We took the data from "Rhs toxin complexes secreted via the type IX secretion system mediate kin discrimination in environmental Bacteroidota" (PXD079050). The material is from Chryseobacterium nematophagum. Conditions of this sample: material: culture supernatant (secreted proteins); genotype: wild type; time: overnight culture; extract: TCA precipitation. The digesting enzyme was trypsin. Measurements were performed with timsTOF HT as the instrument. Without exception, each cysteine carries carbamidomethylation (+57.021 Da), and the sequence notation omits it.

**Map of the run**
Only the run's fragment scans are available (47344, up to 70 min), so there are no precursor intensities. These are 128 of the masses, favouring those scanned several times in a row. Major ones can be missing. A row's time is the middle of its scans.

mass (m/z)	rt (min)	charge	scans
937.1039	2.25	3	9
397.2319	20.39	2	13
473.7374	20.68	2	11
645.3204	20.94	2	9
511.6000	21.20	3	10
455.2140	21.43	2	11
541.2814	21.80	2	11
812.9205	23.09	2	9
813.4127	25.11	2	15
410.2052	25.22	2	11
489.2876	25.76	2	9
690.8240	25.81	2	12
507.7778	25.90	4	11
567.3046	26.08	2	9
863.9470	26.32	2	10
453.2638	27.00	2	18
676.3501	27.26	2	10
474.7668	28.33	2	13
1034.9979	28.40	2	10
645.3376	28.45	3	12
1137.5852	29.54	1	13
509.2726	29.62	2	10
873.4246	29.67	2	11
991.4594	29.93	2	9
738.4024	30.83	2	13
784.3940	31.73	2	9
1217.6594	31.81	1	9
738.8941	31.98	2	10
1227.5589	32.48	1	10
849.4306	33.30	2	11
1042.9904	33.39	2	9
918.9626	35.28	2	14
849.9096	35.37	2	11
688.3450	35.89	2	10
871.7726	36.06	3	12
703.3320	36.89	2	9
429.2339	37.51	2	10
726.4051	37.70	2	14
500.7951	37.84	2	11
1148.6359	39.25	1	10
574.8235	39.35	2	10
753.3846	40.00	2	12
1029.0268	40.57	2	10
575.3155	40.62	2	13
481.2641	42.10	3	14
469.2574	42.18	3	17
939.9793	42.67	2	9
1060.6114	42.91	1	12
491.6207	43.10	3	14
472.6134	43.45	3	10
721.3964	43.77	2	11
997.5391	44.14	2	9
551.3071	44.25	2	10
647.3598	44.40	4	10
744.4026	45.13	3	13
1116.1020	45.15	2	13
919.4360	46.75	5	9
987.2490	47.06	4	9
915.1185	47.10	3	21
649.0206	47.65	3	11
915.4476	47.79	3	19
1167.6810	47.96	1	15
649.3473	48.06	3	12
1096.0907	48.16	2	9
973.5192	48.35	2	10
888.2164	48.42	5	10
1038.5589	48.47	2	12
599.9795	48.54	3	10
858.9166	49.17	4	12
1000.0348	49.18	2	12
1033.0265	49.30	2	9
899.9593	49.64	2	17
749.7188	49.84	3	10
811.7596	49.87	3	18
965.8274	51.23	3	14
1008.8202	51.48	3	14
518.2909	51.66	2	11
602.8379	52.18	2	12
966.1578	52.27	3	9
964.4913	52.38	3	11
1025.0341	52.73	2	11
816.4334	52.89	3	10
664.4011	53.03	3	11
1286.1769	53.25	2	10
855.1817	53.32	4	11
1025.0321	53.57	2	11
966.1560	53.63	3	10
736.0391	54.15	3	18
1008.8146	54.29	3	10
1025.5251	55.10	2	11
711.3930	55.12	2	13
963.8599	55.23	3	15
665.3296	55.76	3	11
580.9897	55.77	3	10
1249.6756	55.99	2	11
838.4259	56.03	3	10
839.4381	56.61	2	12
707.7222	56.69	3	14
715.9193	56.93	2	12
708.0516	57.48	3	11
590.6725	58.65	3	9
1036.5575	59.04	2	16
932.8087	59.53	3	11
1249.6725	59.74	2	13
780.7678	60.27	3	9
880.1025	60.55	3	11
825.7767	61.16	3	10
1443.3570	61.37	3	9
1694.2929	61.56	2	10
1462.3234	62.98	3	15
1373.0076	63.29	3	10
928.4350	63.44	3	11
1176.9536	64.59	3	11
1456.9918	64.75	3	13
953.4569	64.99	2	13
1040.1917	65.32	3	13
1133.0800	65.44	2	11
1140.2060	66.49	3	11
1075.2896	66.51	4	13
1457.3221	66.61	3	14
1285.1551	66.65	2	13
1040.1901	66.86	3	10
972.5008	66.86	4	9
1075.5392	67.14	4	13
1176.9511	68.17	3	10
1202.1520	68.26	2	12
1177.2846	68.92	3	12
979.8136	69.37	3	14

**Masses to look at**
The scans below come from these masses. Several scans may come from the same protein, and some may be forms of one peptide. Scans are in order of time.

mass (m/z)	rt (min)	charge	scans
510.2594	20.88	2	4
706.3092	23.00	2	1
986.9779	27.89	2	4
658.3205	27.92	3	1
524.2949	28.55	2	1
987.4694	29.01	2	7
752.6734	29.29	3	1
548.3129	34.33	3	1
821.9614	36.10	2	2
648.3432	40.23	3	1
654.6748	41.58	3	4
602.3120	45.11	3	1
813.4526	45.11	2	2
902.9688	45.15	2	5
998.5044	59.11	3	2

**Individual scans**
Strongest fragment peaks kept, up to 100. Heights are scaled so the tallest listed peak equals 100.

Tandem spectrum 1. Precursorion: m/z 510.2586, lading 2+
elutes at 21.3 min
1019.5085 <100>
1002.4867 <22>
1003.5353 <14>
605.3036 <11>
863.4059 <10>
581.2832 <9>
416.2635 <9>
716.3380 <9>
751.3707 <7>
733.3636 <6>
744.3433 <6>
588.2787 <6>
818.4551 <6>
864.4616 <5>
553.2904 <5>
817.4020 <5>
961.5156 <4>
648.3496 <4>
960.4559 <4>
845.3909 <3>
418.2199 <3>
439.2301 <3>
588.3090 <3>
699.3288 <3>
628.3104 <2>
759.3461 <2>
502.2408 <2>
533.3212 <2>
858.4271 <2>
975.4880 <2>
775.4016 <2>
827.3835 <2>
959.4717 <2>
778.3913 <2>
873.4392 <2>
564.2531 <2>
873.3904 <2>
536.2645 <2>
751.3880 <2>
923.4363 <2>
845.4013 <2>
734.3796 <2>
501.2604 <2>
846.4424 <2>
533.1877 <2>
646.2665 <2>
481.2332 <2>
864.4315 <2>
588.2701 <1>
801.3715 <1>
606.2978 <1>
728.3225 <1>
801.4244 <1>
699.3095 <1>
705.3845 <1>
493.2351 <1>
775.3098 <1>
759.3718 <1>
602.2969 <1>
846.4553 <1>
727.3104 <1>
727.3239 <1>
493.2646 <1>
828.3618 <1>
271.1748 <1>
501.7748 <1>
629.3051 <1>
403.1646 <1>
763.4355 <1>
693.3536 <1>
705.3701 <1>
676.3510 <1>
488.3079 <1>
Interpretation: RFNYYTR
Estimated probability: 0.99
Runners-up: none found
Assignments: b3 = 418.22, y3 = 439.23, a4 = 553.29, b4-NH3 = 564.25, b4 = 581.28, y4 = 602.30, y5-NH3 = 699.31, y5 = 716.34, b5-NH3 = 727.32, b5 = 744.34, a6 = 817.40, b6-H2O = 827.38, b6-NH3 = 828.36, b6 = 845.39, y6 = 863.41, p = 1019.51
Probable second peptide in the scan: RIYGDAGIR, 2+, precursor 510.78. Ions: y4 = 416.26, y6 = 588.31, b5 = 605.30, b7 = 733.36, y7 = 751.37, b8 = 846.44, y8 = 864.46

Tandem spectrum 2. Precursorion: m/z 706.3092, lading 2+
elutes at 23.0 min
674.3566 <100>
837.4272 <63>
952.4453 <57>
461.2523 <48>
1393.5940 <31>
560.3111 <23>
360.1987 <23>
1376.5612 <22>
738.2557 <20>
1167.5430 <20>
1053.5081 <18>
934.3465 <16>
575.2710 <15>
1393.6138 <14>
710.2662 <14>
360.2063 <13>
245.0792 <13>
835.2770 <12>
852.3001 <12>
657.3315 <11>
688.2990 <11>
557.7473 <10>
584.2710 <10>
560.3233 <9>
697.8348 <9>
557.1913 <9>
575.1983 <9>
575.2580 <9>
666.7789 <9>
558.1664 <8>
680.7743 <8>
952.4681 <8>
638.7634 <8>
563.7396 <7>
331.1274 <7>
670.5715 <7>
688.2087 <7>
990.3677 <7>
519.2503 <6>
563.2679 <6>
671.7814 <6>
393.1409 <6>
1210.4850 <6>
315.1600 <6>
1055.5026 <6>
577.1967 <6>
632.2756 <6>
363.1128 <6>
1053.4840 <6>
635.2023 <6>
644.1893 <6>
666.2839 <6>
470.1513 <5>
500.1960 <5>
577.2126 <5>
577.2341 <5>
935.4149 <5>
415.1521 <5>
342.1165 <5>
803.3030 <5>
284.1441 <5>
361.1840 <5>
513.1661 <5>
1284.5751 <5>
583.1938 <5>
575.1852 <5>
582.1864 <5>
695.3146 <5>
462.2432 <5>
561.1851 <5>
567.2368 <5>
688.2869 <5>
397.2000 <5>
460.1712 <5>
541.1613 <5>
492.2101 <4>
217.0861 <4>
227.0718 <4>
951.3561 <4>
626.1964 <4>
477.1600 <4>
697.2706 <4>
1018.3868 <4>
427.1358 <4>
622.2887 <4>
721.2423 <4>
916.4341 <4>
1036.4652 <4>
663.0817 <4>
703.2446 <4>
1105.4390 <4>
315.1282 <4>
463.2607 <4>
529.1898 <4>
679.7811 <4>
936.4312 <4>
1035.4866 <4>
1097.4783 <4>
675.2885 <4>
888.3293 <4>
Interpretation: DENTDYNVTANR
Estimated probability: 0.99
Runners-up: none found
Assignments: a2 = 217.09, b2 = 245.08, a3 = 331.13, y3 = 360.20, internal-DYN = 393.14, b4 = 460.17, y4 = 461.25, internal-DYNV = 492.21, b5-H2O = 557.19, b5-NH3 = 558.17, y5 = 560.31, b5 = 575.20, y10-H2O²⁺ = 575.27, y10²⁺ = 584.27, y6-NH3 = 657.33, y6 = 674.36, a6 = 710.27, b6-NH3 = 721.24, b6 = 738.26, b7-NH3 = 835.28, y7 = 837.43, b7 = 852.30, b8-NH3 = 934.35, y8-NH3 = 935.41, b8 = 951.36, y8 = 952.45, y9-H2O = 1035.49, y9-NH3 = 1036.47, y9 = 1053.48, b10-H2O = 1105.44, y10 = 1167.54

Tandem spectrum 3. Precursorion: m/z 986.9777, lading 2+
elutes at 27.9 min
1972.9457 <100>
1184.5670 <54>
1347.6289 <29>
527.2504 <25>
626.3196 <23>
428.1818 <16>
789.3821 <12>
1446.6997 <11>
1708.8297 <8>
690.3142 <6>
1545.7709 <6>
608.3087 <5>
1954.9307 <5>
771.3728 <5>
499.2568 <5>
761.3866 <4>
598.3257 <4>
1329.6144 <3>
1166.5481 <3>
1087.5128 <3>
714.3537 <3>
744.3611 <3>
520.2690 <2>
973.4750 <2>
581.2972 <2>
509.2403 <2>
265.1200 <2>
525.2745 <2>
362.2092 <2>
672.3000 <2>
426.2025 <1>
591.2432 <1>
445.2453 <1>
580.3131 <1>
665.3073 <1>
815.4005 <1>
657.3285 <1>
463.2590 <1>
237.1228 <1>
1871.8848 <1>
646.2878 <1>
Interpretation: TYYVVYPNGTTGHSTNAK
Estimated probability: 0.99
Runners-up: none found
Assignments: a2 = 237.12, b2 = 265.12, internal-YVV = 362.21, internal-YYV = 426.20, b3 = 428.18, a4 = 499.26, b4-H2O = 509.24, y5 = 520.27, internal-YYVV = 525.27, b4 = 527.25, a5 = 598.33, b5-H2O = 608.31, b5 = 626.32, y6 = 657.33, y13-H2O²⁺ = 665.31, y7 = 714.35, a6 = 761.39, b6-H2O = 771.37, b6 = 789.38, y8 = 815.40, y10 = 973.48, y11 = 1087.51, y12-H2O = 1166.55, y12 = 1184.57, y13-H2O = 1329.61, y13 = 1347.63, y14 = 1446.70, y15 = 1545.77, y16 = 1708.83, y17 = 1871.88, p = 1972.95

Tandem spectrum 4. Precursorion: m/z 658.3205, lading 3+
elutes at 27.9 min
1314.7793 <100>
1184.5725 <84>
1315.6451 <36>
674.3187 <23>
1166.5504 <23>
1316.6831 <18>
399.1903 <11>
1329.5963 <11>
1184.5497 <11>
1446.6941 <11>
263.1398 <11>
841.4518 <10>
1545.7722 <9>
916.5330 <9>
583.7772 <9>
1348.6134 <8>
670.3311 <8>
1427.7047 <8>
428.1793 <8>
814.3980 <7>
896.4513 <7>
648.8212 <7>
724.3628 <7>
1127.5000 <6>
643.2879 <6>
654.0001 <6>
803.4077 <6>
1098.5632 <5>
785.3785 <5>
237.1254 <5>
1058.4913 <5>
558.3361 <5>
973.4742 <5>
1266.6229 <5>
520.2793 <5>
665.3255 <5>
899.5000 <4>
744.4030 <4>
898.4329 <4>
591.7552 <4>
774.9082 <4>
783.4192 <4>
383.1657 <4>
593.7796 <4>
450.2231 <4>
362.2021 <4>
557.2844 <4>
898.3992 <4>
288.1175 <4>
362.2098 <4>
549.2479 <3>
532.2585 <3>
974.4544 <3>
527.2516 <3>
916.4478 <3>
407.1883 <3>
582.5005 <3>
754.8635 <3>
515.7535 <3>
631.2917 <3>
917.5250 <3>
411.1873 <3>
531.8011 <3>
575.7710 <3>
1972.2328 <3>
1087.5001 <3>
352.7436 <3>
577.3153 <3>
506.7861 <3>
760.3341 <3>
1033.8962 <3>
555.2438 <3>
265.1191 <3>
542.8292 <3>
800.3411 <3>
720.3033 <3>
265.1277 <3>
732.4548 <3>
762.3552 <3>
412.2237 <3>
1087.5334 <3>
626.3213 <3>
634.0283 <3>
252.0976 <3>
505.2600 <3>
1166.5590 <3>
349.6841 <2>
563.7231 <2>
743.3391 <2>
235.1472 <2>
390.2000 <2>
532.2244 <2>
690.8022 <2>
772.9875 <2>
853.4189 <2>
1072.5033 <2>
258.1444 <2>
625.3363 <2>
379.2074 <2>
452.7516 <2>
Same neutral mass as scan 3, in a different charge state and at about the same time. Recurring here: scan 3's b4, b5, y5, y10, y11, y12, y14 and y15.
Interpretation: TYYVVYPNGTTGHSTNAK
Estimated probability: 0.99
Runners-up: none found
Assignments: a2 = 237.13, b2 = 265.12, internal-YVV = 362.21, internal-TGHS = 383.17, b3 = 428.18, y9-NH3²⁺ = 450.22, y5 = 520.28, b4 = 527.25, y12-H2O²⁺ = 583.78, b5 = 626.32, y13-H2O²⁺ = 665.33, y13²⁺ = 674.32, b14-NH3²⁺ = 762.36, y9-H2O = 898.43, y9 = 916.45, y10 = 973.47, y11 = 1087.50, y12-H2O = 1166.56, y12 = 1184.57, y14 = 1446.69, y15 = 1545.77

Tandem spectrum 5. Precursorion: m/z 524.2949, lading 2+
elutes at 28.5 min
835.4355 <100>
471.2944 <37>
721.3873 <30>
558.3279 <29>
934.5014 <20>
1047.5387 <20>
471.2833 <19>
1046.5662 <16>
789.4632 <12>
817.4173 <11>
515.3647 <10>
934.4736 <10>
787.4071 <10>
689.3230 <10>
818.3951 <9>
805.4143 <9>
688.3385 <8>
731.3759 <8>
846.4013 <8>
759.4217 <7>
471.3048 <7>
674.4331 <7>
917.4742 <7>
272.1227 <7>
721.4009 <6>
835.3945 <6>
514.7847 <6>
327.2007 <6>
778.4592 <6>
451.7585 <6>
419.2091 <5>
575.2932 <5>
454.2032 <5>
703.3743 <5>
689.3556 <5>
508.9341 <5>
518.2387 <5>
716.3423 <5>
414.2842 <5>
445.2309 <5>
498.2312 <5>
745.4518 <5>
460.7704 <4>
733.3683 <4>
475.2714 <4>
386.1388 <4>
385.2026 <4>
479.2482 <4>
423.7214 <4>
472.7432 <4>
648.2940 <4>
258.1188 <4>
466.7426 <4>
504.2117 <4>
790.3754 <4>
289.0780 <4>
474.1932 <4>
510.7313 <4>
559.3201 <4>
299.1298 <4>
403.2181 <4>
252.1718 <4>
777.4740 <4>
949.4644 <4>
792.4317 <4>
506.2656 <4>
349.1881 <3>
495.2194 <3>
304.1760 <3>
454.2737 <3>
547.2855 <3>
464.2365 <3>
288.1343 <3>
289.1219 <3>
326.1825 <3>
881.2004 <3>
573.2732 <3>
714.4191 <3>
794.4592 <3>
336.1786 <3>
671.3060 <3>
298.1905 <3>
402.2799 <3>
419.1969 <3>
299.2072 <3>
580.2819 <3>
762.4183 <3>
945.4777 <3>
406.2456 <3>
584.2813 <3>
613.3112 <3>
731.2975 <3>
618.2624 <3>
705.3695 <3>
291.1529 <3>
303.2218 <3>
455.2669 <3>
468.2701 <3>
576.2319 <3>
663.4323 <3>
Interpretation: LVNYSPNIK
Estimated probability: 0.99
Runners-up: none found
Assignments: a3 = 299.21, b3 = 327.20, y4-NH3 = 454.27, y4 = 471.29, y5 = 558.33, y6-H2O = 703.37, y6 = 721.39, y7-H2O = 817.42, y7-NH3 = 818.40, y7 = 835.44, y8-NH3 = 917.47, y8 = 934.50

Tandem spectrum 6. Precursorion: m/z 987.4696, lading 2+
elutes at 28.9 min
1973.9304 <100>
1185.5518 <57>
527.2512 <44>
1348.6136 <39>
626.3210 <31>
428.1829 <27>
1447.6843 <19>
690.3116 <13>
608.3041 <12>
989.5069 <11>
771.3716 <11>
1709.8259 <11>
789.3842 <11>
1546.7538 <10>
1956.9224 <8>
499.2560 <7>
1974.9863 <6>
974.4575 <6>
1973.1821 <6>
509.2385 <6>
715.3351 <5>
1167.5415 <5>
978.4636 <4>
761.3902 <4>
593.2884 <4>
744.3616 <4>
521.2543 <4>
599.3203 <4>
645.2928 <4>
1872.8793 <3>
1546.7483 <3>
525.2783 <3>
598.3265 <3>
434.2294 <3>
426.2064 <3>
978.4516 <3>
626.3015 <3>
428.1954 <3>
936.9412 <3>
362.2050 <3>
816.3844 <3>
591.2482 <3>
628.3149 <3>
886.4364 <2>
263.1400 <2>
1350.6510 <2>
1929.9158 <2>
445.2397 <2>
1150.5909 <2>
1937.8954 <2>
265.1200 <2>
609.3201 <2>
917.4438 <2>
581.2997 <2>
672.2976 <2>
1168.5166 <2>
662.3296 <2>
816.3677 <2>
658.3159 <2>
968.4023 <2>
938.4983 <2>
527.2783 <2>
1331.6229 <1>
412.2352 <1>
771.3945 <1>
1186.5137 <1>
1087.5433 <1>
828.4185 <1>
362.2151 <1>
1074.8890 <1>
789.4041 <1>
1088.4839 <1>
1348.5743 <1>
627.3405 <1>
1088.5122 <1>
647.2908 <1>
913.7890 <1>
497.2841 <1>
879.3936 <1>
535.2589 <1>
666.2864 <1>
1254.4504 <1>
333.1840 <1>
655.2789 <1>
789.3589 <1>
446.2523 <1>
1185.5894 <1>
Relative to scan 3, the neutral mass is about 0.98 Da heavier. The peaks in common include that scan's b2, b3, b4, b5 and b6. Moved by the same mass: scan 3's y5 to 521.25, y6 to 658.32, y7 to 715.34, y8 to 816.38, y10 to 974.46.
Interpretation: TYYVVYPNGTTGHSTN[Deamidated]AK
Estimated probability: 0.85
Runners-up: something unlisted (0.15)
Assignments: internal-YV = 263.14, b2 = 265.12, internal-YYV = 426.21, b3 = 428.18, y4 = 434.23, a4 = 499.26, b4-H2O = 509.24, y5 = 521.25, b4 = 527.25, y12²⁺ = 593.29, a5 = 598.33, b5-H2O = 608.30, b5 = 626.32, y6 = 658.32, y7 = 715.34, a6 = 761.39, b6-H2O = 771.37, b6 = 789.38, y8 = 816.38, b7 = 886.44, y9 = 917.44, y17²⁺ = 936.94, y10 = 974.46, p-H2O²⁺ = 978.46, y11 = 1088.48, y12-H2O = 1167.54, y12-NH3 = 1168.52, y12 = 1185.55, y13 = 1348.61, y14 = 1447.68, y15 = 1546.75, y16 = 1709.83, y17 = 1872.88, p = 1973.93

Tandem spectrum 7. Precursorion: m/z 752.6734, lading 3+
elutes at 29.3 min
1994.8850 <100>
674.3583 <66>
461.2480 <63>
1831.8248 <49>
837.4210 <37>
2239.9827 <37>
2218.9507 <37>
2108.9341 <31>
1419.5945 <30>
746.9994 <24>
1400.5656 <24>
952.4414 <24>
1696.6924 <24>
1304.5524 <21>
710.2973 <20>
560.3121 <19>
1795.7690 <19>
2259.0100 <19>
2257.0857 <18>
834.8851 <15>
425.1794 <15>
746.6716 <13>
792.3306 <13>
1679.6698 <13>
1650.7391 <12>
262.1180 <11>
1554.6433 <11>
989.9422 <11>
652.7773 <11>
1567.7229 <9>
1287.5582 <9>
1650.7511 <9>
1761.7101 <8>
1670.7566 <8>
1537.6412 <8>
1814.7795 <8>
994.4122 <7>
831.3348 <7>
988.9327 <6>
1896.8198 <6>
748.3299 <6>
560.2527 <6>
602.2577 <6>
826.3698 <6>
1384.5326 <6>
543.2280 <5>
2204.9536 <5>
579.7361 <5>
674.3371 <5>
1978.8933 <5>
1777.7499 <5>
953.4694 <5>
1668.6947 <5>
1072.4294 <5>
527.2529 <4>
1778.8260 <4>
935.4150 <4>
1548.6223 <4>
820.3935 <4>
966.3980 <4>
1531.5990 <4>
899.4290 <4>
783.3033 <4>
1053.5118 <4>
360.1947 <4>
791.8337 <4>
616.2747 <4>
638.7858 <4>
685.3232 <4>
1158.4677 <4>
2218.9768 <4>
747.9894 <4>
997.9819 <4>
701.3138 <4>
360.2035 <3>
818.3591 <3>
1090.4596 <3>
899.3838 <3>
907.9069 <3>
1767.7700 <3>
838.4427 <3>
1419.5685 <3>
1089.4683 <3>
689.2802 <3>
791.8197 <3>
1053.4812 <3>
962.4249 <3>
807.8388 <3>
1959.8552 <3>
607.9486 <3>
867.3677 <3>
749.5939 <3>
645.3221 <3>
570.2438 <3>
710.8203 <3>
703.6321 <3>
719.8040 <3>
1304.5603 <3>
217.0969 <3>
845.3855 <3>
Compared with scan 2, this peptide measures about 844.39 Da heavier. Recurring here: scan 2's y3, y4, y5, y6, y7, y8 and y9. Shifted by that mass: scan 2's b2 to 1089.47 (b8 here), b4 to 1304.55 (b10 here), b5 to 1419.57 (b11 here), b7 to 1696.69 (b13 here), b8 to 1795.77 (b14 here).
Interpretation: FNYYTRDENTDYNVTANR
Estimated probability: 0.99
Runners-up: none found
Assignments: b2 = 262.12, y3 = 360.19, b3 = 425.18, y4 = 461.25, y9²⁺ = 527.25, y5 = 560.31, b4-H2O = 570.24, b9²⁺ = 602.26, b10²⁺ = 652.78, y6 = 674.36, b5 = 689.28, b11²⁺ = 710.30, p-H2O³⁺ = 746.67, p-NH3³⁺ = 747.00, b12-NH3²⁺ = 783.30, b12²⁺ = 791.82, y7-NH3 = 820.39, y14-NH3²⁺ = 826.37, y14²⁺ = 834.89, y7 = 837.42, b6 = 845.39, y15-NH3²⁺ = 907.91, y8-NH3 = 935.42, y8 = 952.44, y16-H2O²⁺ = 988.93, y9 = 1053.48, b8-NH3 = 1072.43, b8 = 1089.47, b10 = 1304.55, b11 = 1419.57, y13 = 1567.72, y14-H2O = 1650.75, a13 = 1668.69, b13-NH3 = 1679.67, b13 = 1696.69, a14 = 1767.77, b14-H2O = 1777.75, b14 = 1795.77, y15-NH3 = 1814.78, y15 = 1831.82, b15 = 1896.82, y16 = 1994.89, y17 = 2108.93

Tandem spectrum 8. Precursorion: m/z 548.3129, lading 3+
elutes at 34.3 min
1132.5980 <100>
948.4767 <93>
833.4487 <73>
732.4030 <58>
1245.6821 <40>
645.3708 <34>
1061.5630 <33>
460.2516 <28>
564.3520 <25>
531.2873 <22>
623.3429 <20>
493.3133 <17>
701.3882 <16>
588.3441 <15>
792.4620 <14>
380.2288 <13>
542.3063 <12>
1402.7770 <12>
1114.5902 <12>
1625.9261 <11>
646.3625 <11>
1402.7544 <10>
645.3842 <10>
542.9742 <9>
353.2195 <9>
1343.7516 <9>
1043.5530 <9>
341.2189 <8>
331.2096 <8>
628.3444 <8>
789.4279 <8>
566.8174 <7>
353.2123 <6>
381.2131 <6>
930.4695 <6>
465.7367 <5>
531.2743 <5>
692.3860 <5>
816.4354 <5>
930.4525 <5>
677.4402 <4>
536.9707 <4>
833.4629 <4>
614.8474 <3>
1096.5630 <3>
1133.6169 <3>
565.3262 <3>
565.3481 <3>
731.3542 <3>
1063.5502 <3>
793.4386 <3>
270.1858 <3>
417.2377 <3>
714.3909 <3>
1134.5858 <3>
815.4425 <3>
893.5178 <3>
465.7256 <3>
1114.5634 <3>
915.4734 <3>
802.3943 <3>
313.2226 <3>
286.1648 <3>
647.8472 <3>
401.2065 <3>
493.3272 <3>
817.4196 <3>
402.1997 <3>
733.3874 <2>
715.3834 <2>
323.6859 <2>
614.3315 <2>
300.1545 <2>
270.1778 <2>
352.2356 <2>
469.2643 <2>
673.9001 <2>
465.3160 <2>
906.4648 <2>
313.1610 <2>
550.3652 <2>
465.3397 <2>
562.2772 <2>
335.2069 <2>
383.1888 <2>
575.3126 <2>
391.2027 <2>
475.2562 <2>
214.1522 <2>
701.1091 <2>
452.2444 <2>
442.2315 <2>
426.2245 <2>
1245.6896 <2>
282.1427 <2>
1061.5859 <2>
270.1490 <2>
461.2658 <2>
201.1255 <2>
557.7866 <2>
Interpretation: QIGVIALDTSGKEVGR
Estimated probability: 0.99
Runners-up: none found
Assignments: a2 = 214.15, b3-NH3 = 282.14, y5-NH3²⁺ = 286.16, internal-ALD = 300.15, y3 = 331.21, internal-GVIA = 341.22, b4-H2O = 380.23, b4-NH3 = 381.21, internal-ALDT = 401.21, internal-SGKE = 402.20, y4 = 460.25, y9-H2O²⁺ = 465.74, b5-H2O = 493.31, y10²⁺ = 531.29, p-H2O³⁺ = 542.31, b6-H2O = 564.35, y5 = 588.34, y12-H2O²⁺ = 614.33, y12²⁺ = 623.34, y6-NH3 = 628.34, y6 = 645.37, b13-H2O²⁺ = 647.85, b7-H2O = 677.44, y14-H2O²⁺ = 692.39, y14²⁺ = 701.39, y7-H2O = 714.39, y7-NH3 = 715.38, y7 = 732.40, b8-H2O = 792.46, b8-NH3 = 793.44, y8-H2O = 815.44, y8 = 833.45, b9-H2O = 893.52, y9-H2O = 930.47, y9 = 948.48, y10-H2O = 1043.55, y10 = 1061.56, y11-H2O = 1114.59, y11 = 1132.60, y12 = 1245.68

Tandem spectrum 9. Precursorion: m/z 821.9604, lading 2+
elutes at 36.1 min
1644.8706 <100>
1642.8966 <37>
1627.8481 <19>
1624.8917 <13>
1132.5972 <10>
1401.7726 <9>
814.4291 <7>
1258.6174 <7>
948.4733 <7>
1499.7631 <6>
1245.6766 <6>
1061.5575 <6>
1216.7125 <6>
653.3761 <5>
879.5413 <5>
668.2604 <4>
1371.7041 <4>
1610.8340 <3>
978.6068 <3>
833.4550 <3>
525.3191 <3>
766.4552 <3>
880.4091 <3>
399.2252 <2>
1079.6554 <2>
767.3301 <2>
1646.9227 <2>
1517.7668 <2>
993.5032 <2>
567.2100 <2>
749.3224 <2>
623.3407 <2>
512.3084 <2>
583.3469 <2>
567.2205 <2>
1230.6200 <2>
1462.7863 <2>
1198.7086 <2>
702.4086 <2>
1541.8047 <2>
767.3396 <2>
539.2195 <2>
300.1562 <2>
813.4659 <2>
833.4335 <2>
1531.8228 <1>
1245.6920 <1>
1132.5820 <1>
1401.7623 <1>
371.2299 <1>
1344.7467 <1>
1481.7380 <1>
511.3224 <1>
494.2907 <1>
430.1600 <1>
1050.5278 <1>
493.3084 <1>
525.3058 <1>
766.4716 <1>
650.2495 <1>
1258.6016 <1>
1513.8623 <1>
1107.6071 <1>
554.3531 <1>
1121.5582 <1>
Same neutral mass as scan 8, in a different charge state, but 2 min later. Recurring here: scan 8's y8, y9, y10, y11, y12 and y12²⁺.
Interpretation: QIGVIALDTSGKEVGR
Estimated probability: 0.90
Runners-up: none found
Assignments: b5-H2O = 493.31, b5-NH3 = 494.29, b5 = 511.32, y12²⁺ = 623.34, y8 = 833.46, y9 = 948.47, y10 = 1061.56, y11 = 1132.60, y12 = 1245.68, y13 = 1344.75, y14 = 1401.77

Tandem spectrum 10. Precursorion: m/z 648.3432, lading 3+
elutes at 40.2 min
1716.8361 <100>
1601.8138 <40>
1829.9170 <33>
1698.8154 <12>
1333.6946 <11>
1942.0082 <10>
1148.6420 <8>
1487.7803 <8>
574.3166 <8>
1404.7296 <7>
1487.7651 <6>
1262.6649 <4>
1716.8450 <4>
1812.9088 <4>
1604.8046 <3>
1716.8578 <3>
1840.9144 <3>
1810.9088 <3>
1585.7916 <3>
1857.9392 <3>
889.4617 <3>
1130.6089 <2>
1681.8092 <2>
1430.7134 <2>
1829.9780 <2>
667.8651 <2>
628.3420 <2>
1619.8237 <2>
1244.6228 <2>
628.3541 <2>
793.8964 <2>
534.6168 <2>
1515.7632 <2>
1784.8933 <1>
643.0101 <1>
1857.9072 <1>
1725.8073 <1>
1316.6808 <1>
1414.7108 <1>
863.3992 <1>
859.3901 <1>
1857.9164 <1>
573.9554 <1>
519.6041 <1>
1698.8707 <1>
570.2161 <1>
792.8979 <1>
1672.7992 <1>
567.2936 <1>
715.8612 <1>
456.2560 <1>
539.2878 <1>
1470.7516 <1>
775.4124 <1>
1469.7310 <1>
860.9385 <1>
Interpretation: LLDNT[Dehydrated]AADQLNFSNLRR
Estimated probability: 0.75
Runners-up: LLD[Dehydrated]NTAADQLNFSNLRR (0.15)
Localization is not certain.
Assignments under the best match: b5 = 539.29, y9²⁺ = 574.32, y5-NH3 = 628.35, y6-NH3 = 775.41, y14-NH3²⁺ = 792.90, y7-NH3 = 889.46, y9-NH3 = 1130.61, y10 = 1262.66, y11-NH3 = 1316.68, y11 = 1333.69, y12 = 1404.73, y13-NH3 = 1470.75, y13 = 1487.77, y14 = 1601.81, y15-H2O = 1698.82, y15 = 1716.85, y16-NH3 = 1812.91, y16 = 1829.92

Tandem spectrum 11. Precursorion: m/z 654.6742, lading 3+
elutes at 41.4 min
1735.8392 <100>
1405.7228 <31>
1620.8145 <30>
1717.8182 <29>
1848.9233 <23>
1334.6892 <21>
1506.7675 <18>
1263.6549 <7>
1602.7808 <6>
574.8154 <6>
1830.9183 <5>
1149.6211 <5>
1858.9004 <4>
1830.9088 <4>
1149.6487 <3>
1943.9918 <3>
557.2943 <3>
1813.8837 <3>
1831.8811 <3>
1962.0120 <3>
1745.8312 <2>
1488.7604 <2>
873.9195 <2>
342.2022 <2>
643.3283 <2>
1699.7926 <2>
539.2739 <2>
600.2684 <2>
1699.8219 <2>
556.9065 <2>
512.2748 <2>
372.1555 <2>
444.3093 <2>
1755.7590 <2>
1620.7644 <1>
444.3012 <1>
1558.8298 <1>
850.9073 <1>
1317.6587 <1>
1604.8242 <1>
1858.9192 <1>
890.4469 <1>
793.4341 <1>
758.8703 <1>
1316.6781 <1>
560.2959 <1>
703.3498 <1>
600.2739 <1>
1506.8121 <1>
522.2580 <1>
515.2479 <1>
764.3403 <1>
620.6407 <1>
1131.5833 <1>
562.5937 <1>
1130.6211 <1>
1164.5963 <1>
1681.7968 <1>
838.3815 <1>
Interpretation: LLDNTAADQLNFSN[Deamidated]LRR
Estimated probability: 0.90
Runners-up: none found
Assignments: b3 = 342.20, y3 = 444.30, b5 = 557.29, y9²⁺ = 574.82, y6 = 793.43, y7-NH3 = 890.45, y9-NH3 = 1131.58, y10 = 1263.65, y11-H2O = 1316.68, y11-NH3 = 1317.66, y11 = 1334.69, y12 = 1405.72, y13-H2O = 1488.76, y13 = 1506.77, y14 = 1620.81, y15-H2O = 1717.82, y15 = 1735.84, y16-H2O = 1830.91, y16 = 1848.92, p = 1962.01

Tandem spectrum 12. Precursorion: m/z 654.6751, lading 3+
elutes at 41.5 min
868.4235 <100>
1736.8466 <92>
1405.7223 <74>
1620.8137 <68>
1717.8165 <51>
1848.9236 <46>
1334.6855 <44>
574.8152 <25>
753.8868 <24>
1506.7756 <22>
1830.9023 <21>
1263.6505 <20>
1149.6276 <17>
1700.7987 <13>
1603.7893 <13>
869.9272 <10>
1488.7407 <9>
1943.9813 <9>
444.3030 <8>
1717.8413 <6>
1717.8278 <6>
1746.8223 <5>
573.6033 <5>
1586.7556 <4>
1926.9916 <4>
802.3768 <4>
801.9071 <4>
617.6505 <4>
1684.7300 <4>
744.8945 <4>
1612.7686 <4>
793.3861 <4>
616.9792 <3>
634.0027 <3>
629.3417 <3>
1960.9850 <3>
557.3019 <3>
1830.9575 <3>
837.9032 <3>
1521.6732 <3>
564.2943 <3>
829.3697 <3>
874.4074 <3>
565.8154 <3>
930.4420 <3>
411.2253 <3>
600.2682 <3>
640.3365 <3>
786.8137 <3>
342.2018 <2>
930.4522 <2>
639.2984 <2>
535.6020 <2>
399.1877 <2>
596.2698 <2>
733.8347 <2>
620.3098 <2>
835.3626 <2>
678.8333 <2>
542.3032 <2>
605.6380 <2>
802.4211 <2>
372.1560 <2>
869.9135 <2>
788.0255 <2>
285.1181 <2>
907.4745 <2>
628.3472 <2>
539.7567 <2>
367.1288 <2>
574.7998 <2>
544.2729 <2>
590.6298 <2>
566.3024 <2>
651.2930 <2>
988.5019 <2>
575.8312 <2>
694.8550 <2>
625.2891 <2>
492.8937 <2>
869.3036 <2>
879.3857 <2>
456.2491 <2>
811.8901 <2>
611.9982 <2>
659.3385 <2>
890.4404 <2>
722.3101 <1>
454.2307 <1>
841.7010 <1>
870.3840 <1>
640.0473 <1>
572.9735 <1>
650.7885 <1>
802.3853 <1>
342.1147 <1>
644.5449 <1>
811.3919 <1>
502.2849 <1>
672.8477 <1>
Same precursor as scan 11 and at about the same time. Shared peaks include that scan's y3, y9²⁺, y10, y11, y12, y13, y14 and y16.
Interpretation: LLDNTAADQLNFSN[Deamidated]LRR
Estimated probability: 0.95
Runners-up: none found
Assignments: b3 = 342.20, y3 = 444.30, b4 = 456.25, y4-NH3 = 542.30, b5 = 557.30, y9-H2O²⁺ = 565.82, y9-NH3²⁺ = 566.30, y9²⁺ = 574.82, y16³⁺ = 616.98, y5-H2O = 628.35, y5-NH3 = 629.34, y11-NH3²⁺ = 659.34, y12-NH3²⁺ = 694.86, y13-H2O²⁺ = 744.89, y13²⁺ = 753.89, y14-H2O²⁺ = 801.91, y14-NH3²⁺ = 802.39, y15²⁺ = 868.42, y7-NH3 = 890.44, y7 = 907.47, y10 = 1263.65, y11 = 1334.69, y12 = 1405.72, y13-H2O = 1488.74, y13 = 1506.78, y14-NH3 = 1603.79, y14 = 1620.81, y15-H2O = 1717.83, y16-H2O = 1830.90, y16 = 1848.92

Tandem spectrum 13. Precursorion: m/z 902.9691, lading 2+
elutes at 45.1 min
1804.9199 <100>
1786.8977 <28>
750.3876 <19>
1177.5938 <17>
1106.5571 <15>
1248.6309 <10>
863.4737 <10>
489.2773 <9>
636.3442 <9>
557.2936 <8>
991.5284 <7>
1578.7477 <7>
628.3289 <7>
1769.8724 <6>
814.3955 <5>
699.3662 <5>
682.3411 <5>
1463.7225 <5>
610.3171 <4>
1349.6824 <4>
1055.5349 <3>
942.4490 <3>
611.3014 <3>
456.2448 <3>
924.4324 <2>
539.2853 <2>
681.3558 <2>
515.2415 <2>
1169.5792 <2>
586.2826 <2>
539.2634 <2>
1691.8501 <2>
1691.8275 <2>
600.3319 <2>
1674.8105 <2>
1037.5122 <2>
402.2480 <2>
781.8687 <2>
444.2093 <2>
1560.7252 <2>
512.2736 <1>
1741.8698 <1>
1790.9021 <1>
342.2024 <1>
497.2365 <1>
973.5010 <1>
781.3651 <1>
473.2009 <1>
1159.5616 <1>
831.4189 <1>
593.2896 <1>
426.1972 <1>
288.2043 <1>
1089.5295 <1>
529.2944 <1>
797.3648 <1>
Against scan 11, this peptide measures about 157.08 Da lighter. The peaks in common include that scan's b3 and b5. Moved by the same mass: scan 11's y6 to 636.34 (y5 here), y10 to 1106.56 (y9 here), y11 to 1177.59 (y10 here), y12 to 1248.63 (y11 here), y13 to 1349.68 (y12 here).
Interpretation: LLDNTAADQLNFSNLR
Estimated probability: 0.99
Runners-up: none found
Assignments: y2 = 288.20, b3 = 342.20, y3 = 402.25, internal-LDNT = 444.21, b4 = 456.24, y4 = 489.28, a5 = 529.29, b5-H2O = 539.29, b5 = 557.29, a6 = 600.33, b6-H2O = 610.32, b6-NH3 = 611.30, b6 = 628.33, y5 = 636.34, b7-H2O = 681.36, b7-NH3 = 682.34, b7 = 699.37, y6 = 750.39, y14-NH3²⁺ = 781.37, y14-NH3²⁺ 13C = 781.87, b8-NH3 = 797.36, b8 = 814.40, y7 = 863.47, b9-H2O = 924.43, b9 = 942.45, y8 = 991.53, b10 = 1055.53, y9-NH3 = 1089.53, y9 = 1106.56, b11 = 1169.58, y10 = 1177.59, y11 = 1248.63, y12 = 1349.68, y13 = 1463.72, y14-H2O = 1560.73, y14 = 1578.75, y15-NH3 = 1674.81, y15 = 1691.83, p = 1804.92

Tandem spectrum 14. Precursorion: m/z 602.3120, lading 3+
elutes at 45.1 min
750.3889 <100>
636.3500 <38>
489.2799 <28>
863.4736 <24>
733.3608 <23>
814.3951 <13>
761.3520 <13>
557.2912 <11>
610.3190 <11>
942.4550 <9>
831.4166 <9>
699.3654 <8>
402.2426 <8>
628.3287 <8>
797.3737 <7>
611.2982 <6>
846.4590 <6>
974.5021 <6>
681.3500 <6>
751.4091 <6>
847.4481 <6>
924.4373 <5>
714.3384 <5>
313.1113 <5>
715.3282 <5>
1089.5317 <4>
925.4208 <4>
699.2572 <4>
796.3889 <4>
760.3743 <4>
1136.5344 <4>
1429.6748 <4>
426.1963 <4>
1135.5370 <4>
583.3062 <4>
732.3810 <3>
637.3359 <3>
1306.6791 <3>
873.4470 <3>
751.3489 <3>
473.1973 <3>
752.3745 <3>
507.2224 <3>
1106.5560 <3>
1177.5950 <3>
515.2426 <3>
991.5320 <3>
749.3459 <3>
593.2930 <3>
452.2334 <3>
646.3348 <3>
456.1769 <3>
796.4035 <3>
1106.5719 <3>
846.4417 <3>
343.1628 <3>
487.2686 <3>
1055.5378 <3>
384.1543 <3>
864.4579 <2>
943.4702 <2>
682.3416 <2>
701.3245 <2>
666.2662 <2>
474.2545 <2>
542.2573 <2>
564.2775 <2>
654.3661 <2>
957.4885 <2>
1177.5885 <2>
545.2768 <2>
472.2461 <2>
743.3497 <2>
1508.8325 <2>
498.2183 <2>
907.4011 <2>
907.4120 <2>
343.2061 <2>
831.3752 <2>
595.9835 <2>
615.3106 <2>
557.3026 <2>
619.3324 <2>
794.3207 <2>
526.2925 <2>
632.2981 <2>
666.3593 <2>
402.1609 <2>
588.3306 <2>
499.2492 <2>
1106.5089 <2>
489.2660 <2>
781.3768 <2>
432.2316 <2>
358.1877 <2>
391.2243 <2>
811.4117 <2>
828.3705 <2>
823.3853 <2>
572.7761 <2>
Same neutral mass as scan 13, in a different charge state and at about the same time. Recurring here: that scan's y3, y4, y5, y6, y7, y8, y9 and y10.
Interpretation: LLDNTAADQLNFSNLR
Estimated probability: 0.99
Runners-up: none found
Assignments: internal-LDN = 343.16, internal-DNTA = 402.16, y3 = 402.24, y4-NH3 = 472.25, y8-H2O²⁺ = 487.27, y4 = 489.28, y9-NH3²⁺ = 545.28, b5 = 557.29, b6-H2O = 610.32, b6-NH3 = 611.30, b6 = 628.33, y5 = 636.35, b7-H2O = 681.35, b7-NH3 = 682.34, b7 = 699.37, y6-H2O = 732.38, y6-NH3 = 733.36, y6 = 750.39, y14-NH3²⁺ = 781.38, b8-H2O = 796.39, b8-NH3 = 797.37, b8 = 814.40, y7-NH3 = 846.44, y7 = 863.47, b9-H2O = 924.44, b9-NH3 = 925.42, b9 = 942.46, y8-NH3 = 974.50, y8 = 991.53, b10 = 1055.54, y9-NH3 = 1089.53, y9 = 1106.56, y10 = 1177.60

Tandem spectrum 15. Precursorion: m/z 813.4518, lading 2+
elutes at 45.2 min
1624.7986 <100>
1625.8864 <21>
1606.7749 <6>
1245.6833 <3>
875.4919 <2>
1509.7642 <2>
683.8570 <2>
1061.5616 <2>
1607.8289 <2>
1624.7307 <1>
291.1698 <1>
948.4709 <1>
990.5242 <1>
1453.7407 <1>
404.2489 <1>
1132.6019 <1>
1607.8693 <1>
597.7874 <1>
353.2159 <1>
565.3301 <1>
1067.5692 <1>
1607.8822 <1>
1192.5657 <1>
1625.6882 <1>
Relative to scan 9, this peptide measures about 17.02 Da lighter. Recurring here: that scan's y9, y10, y11 and y12.
Interpretation: [Gln->pyro-Glu]-QIGVIALDTSGKEVGR
Estimated probability: 0.90
Runners-up: none found
Assignments: b6 = 565.33, y9 = 948.47, y10 = 1061.56, y11 = 1132.60, y12 = 1245.68, p = 1625.89
Probable second peptide in the scan: NGSFDIDDRISLGSK, 2+, precursor 812.40. Ions: y3 = 291.17, y4 = 404.25, y8 = 875.49, y9 = 990.52, y14 = 1509.76

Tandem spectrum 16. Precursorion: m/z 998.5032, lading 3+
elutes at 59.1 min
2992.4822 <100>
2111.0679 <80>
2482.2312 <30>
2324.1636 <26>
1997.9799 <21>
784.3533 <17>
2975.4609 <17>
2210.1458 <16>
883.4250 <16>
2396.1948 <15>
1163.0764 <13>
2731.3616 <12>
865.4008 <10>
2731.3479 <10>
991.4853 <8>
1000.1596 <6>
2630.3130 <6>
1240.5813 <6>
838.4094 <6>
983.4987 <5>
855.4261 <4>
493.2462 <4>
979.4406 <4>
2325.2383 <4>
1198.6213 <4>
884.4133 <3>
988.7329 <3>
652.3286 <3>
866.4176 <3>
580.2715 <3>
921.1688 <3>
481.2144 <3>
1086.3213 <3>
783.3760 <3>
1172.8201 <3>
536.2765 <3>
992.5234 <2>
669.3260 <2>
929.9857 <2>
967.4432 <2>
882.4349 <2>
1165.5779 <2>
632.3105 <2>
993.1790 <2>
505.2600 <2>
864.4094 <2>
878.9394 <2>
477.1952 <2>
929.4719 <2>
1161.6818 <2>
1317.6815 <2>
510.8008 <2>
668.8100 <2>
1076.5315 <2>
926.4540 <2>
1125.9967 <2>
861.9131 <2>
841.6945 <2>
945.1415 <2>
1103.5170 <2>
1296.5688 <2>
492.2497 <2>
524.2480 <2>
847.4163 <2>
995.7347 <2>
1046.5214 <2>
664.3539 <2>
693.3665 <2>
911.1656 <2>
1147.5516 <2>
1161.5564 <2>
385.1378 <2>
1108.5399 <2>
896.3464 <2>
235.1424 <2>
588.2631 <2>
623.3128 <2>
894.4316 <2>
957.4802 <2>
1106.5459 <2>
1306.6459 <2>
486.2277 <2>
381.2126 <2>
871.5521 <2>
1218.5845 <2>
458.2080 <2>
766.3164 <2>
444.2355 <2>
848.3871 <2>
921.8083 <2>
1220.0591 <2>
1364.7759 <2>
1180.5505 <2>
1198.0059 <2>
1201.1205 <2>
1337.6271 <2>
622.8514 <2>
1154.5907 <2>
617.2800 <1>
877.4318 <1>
Interpretation: YVTFSAN[Deamidated]VPTGDVDYLMVRPMGTFAIK
Estimated probability: 0.55
Runners-up: something unlisted (0.45)
Assignments: a2 = 235.14, b4-H2O = 493.25, b5-H2O = 580.27, b6 = 669.33, b7 = 784.35, a8 = 855.43, b8-H2O = 865.40, b8 = 883.43, y21-NH3²⁺ = 1154.59, y21²⁺ = 1163.08, y22²⁺ = 1198.62, y24-H2O²⁺ = 1306.65, y19 = 2111.07, y20 = 2210.15, y22 = 2396.19, y24 = 2630.31, y25 = 2731.35

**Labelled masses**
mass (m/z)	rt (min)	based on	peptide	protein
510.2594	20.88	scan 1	RFNYYTR	T9SS C-terminal target domain-containing protein (A0A3M7LCL1)
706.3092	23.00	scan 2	DENTDYNVTANR	T9SS C-terminal target domain-containing protein (A0A3M7LCL1)
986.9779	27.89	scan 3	TYYVVYPNGTTGHSTNAK	T9SS C-terminal target domain-containing protein (A0A3M7LCL1)
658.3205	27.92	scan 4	TYYVVYPNGTTGHSTNAK	T9SS C-terminal target domain-containing protein (A0A3M7LCL1)
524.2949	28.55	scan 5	LVNYSPNIK	T9SS C-terminal target domain-containing protein (A0A3M7LCL1)
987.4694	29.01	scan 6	TYYVVYPNGTTGHSTN[Deamidated]AK	T9SS C-terminal target domain-containing protein (A0A3M7LCL1)
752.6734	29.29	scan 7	FNYYTRDENTDYNVTANR	T9SS C-terminal target domain-containing protein (A0A3M7LCL1)
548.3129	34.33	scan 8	QIGVIALDTSGKEVGR	T9SS C-terminal target domain-containing protein (A0A3M7LCL1)
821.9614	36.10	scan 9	QIGVIALDTSGKEVGR	T9SS C-terminal target domain-containing protein (A0A3M7LCL1)
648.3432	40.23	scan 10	LLDNT[Dehydrated]AADQLNFSNLRR (site uncertain)	T9SS C-terminal target domain-containing protein (A0A3M7LCL1)
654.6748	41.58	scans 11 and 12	LLDNTAADQLNFSN[Deamidated]LRR	T9SS C-terminal target domain-containing protein (A0A3M7LCL1)
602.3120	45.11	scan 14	LLDNTAADQLNFSNLR	T9SS C-terminal target domain-containing protein (A0A3M7LCL1)
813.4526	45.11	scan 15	[Gln->pyro-Glu]-QIGVIALDTSGKEVGR	T9SS C-terminal target domain-containing protein (A0A3M7LCL1)
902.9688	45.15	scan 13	LLDNTAADQLNFSNLR	T9SS C-terminal target domain-containing protein (A0A3M7LCL1)
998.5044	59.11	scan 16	YVTFSAN[Deamidated]VPTGDVDYLMVRPMGTFAIK (uncertain)	T9SS C-terminal target domain-containing protein (A0A3M7LCL1), if the peptide is right

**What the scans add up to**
- Scans 1, 2, 3, 4, 5, 6, 7, 8, 9, 10, 11, 12, 13, 14 and 15: 8 peptides of T9SS C-terminal target domain-containing protein (D1632_04700, A0A3M7LCL1). These scans cover residues 368-402, 412-445 and 495-503 of its 653 residues. Scan 16 may belong here too.